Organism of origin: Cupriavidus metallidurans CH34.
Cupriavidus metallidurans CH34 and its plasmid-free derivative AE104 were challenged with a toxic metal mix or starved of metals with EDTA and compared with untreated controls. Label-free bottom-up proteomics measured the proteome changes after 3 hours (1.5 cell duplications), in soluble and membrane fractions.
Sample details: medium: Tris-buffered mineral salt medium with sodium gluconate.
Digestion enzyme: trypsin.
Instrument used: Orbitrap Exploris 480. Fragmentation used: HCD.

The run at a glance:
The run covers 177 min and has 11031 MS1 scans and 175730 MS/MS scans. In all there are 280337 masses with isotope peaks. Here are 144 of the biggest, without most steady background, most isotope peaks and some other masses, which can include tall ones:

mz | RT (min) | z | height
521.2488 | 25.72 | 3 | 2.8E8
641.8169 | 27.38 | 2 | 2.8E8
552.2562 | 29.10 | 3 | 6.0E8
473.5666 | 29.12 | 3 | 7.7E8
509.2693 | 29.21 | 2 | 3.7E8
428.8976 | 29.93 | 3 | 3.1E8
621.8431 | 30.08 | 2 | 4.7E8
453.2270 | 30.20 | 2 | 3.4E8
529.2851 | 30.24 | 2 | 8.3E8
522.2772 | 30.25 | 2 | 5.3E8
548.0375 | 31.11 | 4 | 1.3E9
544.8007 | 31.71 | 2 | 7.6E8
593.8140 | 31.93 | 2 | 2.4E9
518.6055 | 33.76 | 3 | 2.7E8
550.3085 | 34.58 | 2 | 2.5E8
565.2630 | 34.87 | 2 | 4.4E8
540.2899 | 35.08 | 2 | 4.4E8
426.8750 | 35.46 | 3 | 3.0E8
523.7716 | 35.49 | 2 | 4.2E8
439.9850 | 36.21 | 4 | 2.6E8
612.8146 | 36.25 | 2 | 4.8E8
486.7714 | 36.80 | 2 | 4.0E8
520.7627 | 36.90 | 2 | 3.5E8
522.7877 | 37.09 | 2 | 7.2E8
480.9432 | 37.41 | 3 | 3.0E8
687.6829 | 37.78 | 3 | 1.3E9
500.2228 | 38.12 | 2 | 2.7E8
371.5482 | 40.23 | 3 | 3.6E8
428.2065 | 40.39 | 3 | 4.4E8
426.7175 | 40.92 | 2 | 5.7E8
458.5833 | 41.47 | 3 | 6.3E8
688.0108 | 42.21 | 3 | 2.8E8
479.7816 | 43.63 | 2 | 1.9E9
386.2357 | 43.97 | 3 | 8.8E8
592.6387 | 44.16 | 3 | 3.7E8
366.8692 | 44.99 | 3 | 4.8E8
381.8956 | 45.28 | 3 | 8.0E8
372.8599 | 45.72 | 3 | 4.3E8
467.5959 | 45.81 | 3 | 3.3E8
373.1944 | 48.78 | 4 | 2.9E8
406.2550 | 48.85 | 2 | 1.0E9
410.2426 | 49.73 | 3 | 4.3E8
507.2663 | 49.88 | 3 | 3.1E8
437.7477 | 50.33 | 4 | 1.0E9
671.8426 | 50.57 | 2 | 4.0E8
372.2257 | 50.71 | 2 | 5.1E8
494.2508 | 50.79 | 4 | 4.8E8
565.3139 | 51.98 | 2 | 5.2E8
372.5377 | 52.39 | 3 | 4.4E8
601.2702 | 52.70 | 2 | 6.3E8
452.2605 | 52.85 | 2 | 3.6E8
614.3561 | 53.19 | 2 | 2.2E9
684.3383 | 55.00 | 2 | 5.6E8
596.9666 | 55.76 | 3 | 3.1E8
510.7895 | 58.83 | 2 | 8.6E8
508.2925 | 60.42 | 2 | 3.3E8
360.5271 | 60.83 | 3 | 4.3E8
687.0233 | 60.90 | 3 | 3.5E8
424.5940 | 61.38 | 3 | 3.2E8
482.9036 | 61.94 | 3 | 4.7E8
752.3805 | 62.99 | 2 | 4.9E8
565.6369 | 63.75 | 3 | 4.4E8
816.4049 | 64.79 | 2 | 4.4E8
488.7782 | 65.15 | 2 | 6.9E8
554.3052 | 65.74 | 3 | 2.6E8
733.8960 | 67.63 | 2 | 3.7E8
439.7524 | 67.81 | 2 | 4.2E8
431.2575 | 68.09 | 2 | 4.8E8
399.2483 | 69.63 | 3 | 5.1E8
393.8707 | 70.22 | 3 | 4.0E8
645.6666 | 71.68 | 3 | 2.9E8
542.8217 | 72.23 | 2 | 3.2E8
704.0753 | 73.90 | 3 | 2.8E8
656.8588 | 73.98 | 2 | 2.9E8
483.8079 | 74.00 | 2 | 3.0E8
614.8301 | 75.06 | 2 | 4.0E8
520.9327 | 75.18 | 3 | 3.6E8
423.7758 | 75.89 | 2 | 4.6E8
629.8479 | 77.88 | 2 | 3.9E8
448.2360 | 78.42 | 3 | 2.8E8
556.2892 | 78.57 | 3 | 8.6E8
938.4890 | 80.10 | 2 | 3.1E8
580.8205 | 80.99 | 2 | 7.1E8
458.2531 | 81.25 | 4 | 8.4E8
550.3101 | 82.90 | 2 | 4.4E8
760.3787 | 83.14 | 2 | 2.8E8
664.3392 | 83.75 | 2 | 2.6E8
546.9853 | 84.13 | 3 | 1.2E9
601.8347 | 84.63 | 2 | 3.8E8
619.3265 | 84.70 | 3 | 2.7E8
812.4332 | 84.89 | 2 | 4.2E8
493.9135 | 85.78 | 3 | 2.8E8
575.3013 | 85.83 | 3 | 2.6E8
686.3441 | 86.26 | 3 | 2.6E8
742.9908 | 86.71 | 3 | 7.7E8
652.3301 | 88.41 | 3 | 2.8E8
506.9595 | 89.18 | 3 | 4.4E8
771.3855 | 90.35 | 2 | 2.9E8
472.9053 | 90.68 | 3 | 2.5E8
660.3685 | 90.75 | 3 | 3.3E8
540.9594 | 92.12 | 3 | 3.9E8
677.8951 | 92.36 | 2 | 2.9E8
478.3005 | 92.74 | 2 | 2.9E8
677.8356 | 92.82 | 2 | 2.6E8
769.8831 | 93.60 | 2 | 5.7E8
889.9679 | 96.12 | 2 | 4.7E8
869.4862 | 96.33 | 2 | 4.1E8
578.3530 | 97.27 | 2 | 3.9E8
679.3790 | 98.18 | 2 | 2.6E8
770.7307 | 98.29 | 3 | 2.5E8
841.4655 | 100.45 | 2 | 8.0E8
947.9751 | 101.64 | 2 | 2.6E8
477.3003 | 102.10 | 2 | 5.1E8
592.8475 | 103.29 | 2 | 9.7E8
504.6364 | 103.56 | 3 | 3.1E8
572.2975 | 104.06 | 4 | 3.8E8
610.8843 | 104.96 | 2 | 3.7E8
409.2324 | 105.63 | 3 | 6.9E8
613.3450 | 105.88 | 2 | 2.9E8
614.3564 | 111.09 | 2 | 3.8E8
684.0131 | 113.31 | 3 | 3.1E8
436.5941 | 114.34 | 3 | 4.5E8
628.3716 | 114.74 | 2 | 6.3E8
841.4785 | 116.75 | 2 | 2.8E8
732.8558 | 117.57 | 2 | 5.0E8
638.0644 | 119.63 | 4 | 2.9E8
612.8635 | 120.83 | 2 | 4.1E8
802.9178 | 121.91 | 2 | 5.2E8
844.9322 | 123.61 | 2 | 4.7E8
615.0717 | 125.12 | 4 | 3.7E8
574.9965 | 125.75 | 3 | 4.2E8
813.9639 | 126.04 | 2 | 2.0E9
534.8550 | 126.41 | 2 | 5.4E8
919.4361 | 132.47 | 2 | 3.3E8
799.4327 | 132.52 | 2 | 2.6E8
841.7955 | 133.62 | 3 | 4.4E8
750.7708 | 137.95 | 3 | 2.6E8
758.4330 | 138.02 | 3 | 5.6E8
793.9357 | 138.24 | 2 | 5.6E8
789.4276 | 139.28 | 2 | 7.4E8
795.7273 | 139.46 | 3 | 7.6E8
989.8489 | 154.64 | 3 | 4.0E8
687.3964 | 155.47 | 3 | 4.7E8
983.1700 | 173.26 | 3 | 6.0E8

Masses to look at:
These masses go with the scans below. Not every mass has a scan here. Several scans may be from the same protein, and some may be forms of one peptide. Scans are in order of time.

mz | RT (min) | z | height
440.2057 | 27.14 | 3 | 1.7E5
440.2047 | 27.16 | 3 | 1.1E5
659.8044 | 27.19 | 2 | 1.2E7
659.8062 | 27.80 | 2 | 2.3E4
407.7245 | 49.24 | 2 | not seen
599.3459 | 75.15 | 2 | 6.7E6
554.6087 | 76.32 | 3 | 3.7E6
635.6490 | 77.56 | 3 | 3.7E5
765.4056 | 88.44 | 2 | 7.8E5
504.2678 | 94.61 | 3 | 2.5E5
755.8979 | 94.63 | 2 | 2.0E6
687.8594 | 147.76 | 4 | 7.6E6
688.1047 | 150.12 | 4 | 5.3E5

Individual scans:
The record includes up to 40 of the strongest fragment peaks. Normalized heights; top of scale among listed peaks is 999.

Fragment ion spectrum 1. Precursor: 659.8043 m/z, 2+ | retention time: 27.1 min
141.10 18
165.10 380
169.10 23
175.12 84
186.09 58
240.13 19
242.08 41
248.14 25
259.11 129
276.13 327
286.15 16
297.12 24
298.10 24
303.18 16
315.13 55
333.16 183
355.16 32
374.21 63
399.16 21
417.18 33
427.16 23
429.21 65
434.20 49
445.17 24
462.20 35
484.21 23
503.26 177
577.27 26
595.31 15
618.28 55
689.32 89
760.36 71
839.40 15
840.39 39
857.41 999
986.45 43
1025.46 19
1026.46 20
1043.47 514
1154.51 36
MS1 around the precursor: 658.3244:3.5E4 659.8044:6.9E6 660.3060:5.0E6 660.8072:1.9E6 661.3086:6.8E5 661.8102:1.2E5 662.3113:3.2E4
Putative peptide: FQGEPAADEAQR
Match confidence: firm, 99%
Peaks accounted for:
  857.41 y(8)
  1043.47 y(10)
  276.13 b(2)
  333.16 b(3)
  503.26 y(4)
  259.11 b(2)-NH3
  689.32 y(6)
  175.12 y(1)
  760.36 y(7)
  429.21 y(8)++
  374.21 y(3)
  186.09 QG internal
  315.13 QGE internal
  618.28 y(5)
  434.20 a(4)
  986.45 y(9)
  1154.51 y(11)-NH3
  462.20 b(4)
  355.16 GEPA internal
  577.27 y(11)-H2O++
  248.14 a(2)
  445.17 b(4)-NH3
  297.12 QGE-H2O internal
  484.21 PAADE internal
  169.10 PA internal
  1026.46 y(10)-NH3
  1025.46 y(10)-H2O
  240.13 PAA internal
  141.10 PA-CO internal
  303.18 y(2)
  286.15 y(2)-NH3
  839.40 y(8)-H2O

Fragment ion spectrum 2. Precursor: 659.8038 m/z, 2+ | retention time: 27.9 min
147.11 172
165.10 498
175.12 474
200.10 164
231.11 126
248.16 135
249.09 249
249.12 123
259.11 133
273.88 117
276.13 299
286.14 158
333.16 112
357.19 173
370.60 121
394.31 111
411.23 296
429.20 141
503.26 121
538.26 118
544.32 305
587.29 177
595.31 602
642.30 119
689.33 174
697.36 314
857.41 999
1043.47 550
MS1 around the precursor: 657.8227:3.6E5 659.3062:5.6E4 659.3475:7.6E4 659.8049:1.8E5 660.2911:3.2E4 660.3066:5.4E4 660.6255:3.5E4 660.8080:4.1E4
Same precursor as scan 1. The peaks in common include scan 1's b(2), b(3), y(1), y(4), y(6), y(8), y(8)++ and y(10).
Putative peptide: FQGEPAADEAQR
Match confidence: firm, 99%
Peaks accounted for:
  857.41 y(8)
  1043.47 y(10)
  175.12 y(1)
  276.13 b(2)
  689.33 y(6)
  357.19 y(3)-NH3
  200.10 AQ internal
  429.20 y(8)++
  259.11 b(2)-NH3
  503.26 y(4)
  333.16 b(3)

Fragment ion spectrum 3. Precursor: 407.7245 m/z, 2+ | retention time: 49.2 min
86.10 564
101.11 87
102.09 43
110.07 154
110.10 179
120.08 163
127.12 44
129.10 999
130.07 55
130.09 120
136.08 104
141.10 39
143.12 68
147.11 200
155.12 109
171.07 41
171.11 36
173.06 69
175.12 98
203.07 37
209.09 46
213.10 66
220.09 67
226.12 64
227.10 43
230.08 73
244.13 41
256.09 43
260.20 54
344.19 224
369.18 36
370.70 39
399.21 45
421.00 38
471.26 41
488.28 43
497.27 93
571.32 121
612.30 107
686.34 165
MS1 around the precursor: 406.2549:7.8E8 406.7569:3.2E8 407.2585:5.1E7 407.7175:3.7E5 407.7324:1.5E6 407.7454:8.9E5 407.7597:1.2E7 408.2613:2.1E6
Putative peptide: unknown

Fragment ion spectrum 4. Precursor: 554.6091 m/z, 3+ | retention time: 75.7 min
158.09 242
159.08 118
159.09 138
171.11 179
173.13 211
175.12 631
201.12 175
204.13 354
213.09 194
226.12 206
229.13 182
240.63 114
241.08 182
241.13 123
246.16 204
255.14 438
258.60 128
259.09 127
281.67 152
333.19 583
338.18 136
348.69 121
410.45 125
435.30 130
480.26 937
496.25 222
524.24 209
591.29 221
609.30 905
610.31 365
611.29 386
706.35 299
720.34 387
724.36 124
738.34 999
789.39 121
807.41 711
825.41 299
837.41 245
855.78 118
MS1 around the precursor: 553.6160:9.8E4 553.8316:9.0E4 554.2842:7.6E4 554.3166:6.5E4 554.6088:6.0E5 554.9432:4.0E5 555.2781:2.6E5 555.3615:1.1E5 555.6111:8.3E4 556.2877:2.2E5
Putative peptide: DGTLHSLTVEEFSAR
Match confidence: firm, 99%
Peaks accounted for:
  738.34 y(6)
  480.26 y(4)
  609.30 y(5)
  807.41 b(8)-H2O
  175.12 y(1)
  333.19 y(3)
  720.34 y(6)-H2O
  611.29 b(6)
  825.41 b(8)
  706.35 b(7)-H2O
  837.41 y(7)
  158.09 y(1)-NH3
  496.25 a(5)
  591.29 y(5)-H2O
  173.13 SL-CO internal
  524.24 b(5)
  246.16 y(2)
  229.13 y(2)-NH3
  201.12 SL internal
  338.18 LHS internal
  259.09 EE internal
  724.36 b(7)
  159.08 GT internal
  240.63 y(4)++

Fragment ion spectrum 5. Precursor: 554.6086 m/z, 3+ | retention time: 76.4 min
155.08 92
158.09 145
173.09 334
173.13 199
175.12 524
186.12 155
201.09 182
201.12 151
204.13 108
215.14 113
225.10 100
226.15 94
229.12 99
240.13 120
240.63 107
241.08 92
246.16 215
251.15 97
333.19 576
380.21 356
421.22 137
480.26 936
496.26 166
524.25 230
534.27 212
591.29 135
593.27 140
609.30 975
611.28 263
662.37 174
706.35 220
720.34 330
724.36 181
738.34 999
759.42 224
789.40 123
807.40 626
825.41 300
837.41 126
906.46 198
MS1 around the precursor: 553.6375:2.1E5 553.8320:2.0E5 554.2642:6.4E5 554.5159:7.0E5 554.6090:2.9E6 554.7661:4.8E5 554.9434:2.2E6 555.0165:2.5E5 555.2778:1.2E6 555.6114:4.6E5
Same precursor as scan 4. The peaks in common include that scan's y(1), y(2), y(3), y(4), y(4)++, y(5), y(6) and y(7).
Putative peptide: DGTLHSLTVEEFSAR
Match confidence: firm, 99%
Peaks accounted for:
  738.34 y(6)
  609.30 y(5)
  480.26 y(4)
  807.40 b(8)-H2O
  333.19 y(3)
  175.12 y(1)
  720.34 y(6)-H2O
  825.41 b(8)
  611.28 b(6)
  524.25 b(5)
  706.35 b(7)-H2O
  246.16 y(2)
  173.13 SL-CO internal
  906.46 b(9)-H2O
  724.36 b(7)
  201.12 SL internal
  158.09 y(1)-NH3
  593.27 b(6)-H2O
  591.29 y(5)-H2O
  837.41 y(7)
  215.14 TL internal
  240.63 y(4)++
  225.10 HS internal
  251.15 LH internal

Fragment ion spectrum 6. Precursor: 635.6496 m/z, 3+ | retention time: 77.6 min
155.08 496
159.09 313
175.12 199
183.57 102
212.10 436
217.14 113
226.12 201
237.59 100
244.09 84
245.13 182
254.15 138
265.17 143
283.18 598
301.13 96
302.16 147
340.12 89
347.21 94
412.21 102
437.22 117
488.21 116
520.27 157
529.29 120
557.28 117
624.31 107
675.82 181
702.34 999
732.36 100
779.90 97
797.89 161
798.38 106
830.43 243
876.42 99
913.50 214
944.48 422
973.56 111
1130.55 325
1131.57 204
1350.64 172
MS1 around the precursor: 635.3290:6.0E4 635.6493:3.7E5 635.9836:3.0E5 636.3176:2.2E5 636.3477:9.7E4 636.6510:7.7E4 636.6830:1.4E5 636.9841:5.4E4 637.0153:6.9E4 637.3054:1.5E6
Putative peptide: GPGVMLGYWNKPEETAR
Match confidence: firm, 99%
Peaks accounted for:
  702.34 y(6)
  155.08 b(2)
  212.10 b(3)
  944.48 y(8)
  1130.55 y(9)
  159.09 imm(W)
  830.43 y(7)
  175.12 y(1)
  245.13 ML internal
  675.82 y(11)++
  1350.64 y(11)
  797.89 y(13)++
  254.15 PGV internal
  217.14 ML-CO internal
  732.36 y(12)++
  301.13 WN internal
  347.21 y(3)

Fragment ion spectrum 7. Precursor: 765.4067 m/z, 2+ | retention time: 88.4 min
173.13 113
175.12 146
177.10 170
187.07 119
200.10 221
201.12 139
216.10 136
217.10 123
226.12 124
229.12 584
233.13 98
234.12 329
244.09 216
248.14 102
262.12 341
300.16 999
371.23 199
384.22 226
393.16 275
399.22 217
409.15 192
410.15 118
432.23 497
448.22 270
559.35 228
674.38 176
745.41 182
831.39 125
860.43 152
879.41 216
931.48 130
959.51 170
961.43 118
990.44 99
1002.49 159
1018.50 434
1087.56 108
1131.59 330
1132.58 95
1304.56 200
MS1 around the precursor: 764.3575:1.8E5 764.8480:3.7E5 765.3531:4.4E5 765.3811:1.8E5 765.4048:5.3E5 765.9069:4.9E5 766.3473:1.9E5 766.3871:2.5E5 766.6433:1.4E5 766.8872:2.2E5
Putative peptide: LDAVISADAN(deam)GELLK
Match confidence: firm, 98%
Peaks accounted for:
  300.16 b(3)
  229.12 b(2)
  1018.50 y(10)
  1131.59 y(11)
  559.35 y(5)
  399.22 b(4)
  244.09 AN(deam)G internal
  371.23 a(4)
  745.41 y(7)
  674.38 y(6)
  860.43 y(8)
  201.12 a(2)
  931.48 y(9)
  187.07 DA internal

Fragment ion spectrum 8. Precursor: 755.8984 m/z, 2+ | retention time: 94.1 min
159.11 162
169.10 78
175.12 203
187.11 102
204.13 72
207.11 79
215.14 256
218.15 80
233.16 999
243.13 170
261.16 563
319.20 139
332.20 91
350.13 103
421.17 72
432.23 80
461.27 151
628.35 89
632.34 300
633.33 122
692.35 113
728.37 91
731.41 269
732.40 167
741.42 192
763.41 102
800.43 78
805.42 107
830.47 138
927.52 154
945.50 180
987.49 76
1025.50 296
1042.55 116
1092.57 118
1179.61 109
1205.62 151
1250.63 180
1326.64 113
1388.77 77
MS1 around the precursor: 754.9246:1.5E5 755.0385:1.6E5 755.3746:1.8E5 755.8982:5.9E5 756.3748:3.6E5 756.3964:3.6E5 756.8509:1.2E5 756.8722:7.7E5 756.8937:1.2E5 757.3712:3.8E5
Putative peptide: FIASFDVVGNAATAK
Match confidence: firm, 99%
Peaks accounted for:
  233.16 a(2)
  261.16 b(2)
  632.34 y(7)
  731.41 y(8)
  945.50 y(10)
  1250.63 y(13)
  461.27 y(5)
  319.20 y(3)
  830.47 y(9)
  1092.57 y(11)
  1179.61 y(12)
  350.13 SFD internal
  332.20 b(3)
  218.15 y(2)
  421.17 ASFD internal

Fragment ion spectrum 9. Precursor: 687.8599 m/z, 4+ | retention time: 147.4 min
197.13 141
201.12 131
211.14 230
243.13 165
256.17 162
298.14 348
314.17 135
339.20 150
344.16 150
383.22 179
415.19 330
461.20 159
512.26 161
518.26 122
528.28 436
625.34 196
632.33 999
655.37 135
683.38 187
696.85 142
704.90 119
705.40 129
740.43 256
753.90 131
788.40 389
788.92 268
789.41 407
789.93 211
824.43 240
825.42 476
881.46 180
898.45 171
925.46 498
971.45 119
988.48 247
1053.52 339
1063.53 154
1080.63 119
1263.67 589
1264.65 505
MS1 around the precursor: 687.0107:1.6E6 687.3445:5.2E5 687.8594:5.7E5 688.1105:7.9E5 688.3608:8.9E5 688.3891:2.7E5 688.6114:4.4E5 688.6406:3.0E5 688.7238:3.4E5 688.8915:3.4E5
Putative peptide: TNQAIPAEYLAALEPIQHYLEAHR
Match confidence: firm, 99%
Peaks accounted for:
  632.33 y(10)++
  1263.67 y(10)
  925.46 y(7)
  825.42 b(8)
  528.28 b(5)
  789.41 y(13)++ 13C
  788.40 y(6)
  298.14 PAE internal
  1053.52 y(8)
  415.19 b(4)
  788.92 y(13)++
  988.48 b(9)
  824.43 y(14)++
  211.14 IP internal
  625.34 y(5)
  383.22 y(3)
  243.13 LE internal
  256.17 LAA internal
  512.26 y(4)
  461.20 PAEY internal
  339.20 PIQ internal
  344.16 b(3)
  696.85 y(11)++
  314.17 ALE internal
  518.26 y(8)-H2O++
  971.45 b(9)-NH3

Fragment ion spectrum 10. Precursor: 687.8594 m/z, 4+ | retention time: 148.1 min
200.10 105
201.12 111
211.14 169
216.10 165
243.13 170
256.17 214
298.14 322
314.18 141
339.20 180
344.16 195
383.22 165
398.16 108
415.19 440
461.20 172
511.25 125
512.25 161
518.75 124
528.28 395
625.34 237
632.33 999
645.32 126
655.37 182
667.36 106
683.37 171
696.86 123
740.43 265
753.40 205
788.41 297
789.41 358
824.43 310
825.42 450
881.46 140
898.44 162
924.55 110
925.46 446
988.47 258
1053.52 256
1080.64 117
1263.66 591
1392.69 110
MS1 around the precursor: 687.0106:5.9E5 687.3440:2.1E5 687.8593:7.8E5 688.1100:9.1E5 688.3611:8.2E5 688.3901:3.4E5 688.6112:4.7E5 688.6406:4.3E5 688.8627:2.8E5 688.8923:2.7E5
The same precursor as scan 9. Shared peaks include scan 9's y(4), y(6), y(7), y(8), y(10), y(10)++, y(11)++ and y(14)++.
Putative peptide: TNQAIPAEYLAALEPIQHYLEAHR
Match confidence: firm, 99%
Peaks accounted for:
  632.33 y(10)++
  1263.66 y(10)
  825.42 b(8)
  925.46 y(7)
  415.19 b(4)
  528.28 b(5)
  298.14 PAE internal
  824.43 y(14)++
  788.41 y(6)
  988.47 b(9)
  1053.52 y(8)
  625.34 b(6)
  256.17 LAA internal
  753.40 y(12)++
  344.16 b(3)
  339.20 PIQ internal
  461.20 PAEY internal
  243.13 LE internal
  211.14 IP internal
  216.10 b(2)
  383.22 y(3)
  512.25 y(4)
  645.32 PAEYLA internal
  511.25 b(5)-NH3
  518.75 y(8)-NH3++
  696.86 y(11)++
  1392.69 y(11)
  398.16 b(4)-NH3
  200.10 QA internal

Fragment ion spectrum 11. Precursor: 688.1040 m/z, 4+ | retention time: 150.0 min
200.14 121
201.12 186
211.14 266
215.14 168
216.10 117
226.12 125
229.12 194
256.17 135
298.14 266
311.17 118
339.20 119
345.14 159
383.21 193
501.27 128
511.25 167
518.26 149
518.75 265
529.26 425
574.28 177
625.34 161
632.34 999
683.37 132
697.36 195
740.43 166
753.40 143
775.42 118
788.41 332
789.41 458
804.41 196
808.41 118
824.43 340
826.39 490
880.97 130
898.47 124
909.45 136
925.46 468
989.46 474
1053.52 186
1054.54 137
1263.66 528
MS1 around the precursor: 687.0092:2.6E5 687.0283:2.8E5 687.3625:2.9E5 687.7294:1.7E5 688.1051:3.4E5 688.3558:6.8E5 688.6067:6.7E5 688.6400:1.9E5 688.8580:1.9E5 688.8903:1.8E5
Relative to scan 9, the neutral mass is about 0.98 Da heavier. The peaks in common include scan 9's y(3), y(5), y(6), y(7), y(8), y(10), y(10)++ and y(14)++. Moved by the same mass: scan 9's b(3) to 345.14, b(5) to 529.26, b(8) to 826.39, b(9) to 989.46.
Putative peptide: TNQ(deam)AIPAEYLAALEPIQHYLEAHR
Match confidence: tentative, 55%
Other possibilities: TN(deam)QAIPAEYLAALEPIQHYLEAHR (tentative, 40%)
Peaks accounted for under the best match:
  632.34 y(10)++
  1263.66 y(10)
  826.39 b(8)
  989.46 b(9)
  925.46 y(7)
  529.26 b(5)
  824.43 y(14)++
  788.41 y(6)
  298.14 PAE internal
  211.14 IP internal
  518.75 y(8)-NH3++
  697.36 b(7)
  383.21 y(3)
  1053.52 y(8)
  574.28 PAEYL internal
  511.25 b(5)-H2O
  625.34 y(5)
  345.14 b(3)
  518.26 y(8)-H2O++
  753.40 y(12)++
  256.17 LAA internal
  880.97 y(15)++
  339.20 PIQ internal
  216.10 b(2)

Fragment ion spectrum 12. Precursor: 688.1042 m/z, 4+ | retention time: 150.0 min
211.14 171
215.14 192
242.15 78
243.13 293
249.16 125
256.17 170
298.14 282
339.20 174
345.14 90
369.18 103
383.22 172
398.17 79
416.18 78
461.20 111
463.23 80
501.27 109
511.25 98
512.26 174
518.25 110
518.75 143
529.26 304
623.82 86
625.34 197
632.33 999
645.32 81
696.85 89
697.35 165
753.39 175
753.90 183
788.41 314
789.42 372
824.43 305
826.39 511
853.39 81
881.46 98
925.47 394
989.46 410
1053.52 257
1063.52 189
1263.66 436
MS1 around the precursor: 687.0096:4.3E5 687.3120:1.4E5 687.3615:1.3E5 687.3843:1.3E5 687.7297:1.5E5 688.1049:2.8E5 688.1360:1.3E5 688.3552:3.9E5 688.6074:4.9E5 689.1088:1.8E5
Relative to scan 9, the neutral mass is about 0.98 Da heavier. Shared peaks include that scan's y(5), y(6), y(7), y(8), y(10), y(10)++, y(11)++ and y(14)++. Moved by the same mass: scan 9's b(3) to 345.14, b(4) to 416.18, b(5) to 529.26, b(8) to 826.39, b(9) to 989.46.
Putative peptide: TN(deam)QAIPAEYLAALEPIQHYLEAHR
Match confidence: good, 90%
Other possibilities: TNQ(deam)AIPAEYLAALEPIQHYLEAHR (speculative, 10%)
Peaks accounted for under the best match:
  632.33 y(10)++
  826.39 b(8)
  1263.66 y(10)
  989.46 b(9)
  925.47 y(7)
  788.41 y(6)
  824.43 y(14)++
  529.26 b(5)
  243.13 LE internal
  298.14 PAE internal
  1053.52 y(8)
  625.34 y(5)
  215.14 LE-CO internal
  753.90 y(12)++ 13C
  753.39 y(12)++
  339.20 PIQ internal
  512.26 y(4)
  383.22 y(3)
  211.14 IP internal
  256.17 LAA internal
  697.35 b(7)
  518.75 y(8)-NH3++
  461.20 PAEY internal
  518.25 y(8)-H2O++
  501.27 a(5)
  511.25 b(5)-H2O
  345.14 b(3)
  696.85 y(11)++
  623.82 y(10)-NH3++
  645.32 PAEYLA internal
  463.23 y(7)++
  398.17 b(4)-H2O
  242.15 IQ internal
  416.18 b(4)

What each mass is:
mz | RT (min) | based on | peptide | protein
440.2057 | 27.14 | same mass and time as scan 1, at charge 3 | FQGEPAADEAQR | Nuclear transport factor 2 family protein (Q1LBG3)
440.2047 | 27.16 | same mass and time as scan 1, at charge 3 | FQGEPAADEAQR | Nuclear transport factor 2 family protein (Q1LBG3)
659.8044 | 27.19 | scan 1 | FQGEPAADEAQR | Nuclear transport factor 2 family protein (Q1LBG3)
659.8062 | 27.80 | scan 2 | FQGEPAADEAQR | Nuclear transport factor 2 family protein (Q1LBG3)
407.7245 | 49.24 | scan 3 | not assigned | -
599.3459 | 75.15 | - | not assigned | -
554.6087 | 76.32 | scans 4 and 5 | DGTLHSLTVEEFSAR | Nuclear transport factor 2 family protein (Q1LBG3)
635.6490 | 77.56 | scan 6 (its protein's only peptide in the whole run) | GPGVMLGYWNKPEETAR | AMP-dependent synthetase and ligase (Q1LC29) (rests on one peptide)
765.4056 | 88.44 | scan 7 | LDAVISADAN(deam)GELLK | mdoG
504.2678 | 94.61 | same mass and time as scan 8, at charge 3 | FIASFDVVGNAATAK | Nuclear transport factor 2 family protein (Q1LBG3)
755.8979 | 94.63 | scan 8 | FIASFDVVGNAATAK | Nuclear transport factor 2 family protein (Q1LBG3)
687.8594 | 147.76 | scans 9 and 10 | TNQAIPAEYLAALEPIQHYLEAHR | Nuclear transport factor 2 family protein (Q1LBG3)
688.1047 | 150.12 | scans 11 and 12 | TN(deam)QAIPAEYLAALEPIQHYLEAHR (site uncertain) | Nuclear transport factor 2 family protein (Q1LBG3)

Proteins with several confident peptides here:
- Scans 1, 2, 4, 5, 8, 9, 10, 11 and 12: 4 peptides of Nuclear transport factor 2 family protein (Rmet_5654, Q1LBG3). These scans cover residues 2-25, 47-73 and 76-90 of its 129 residues.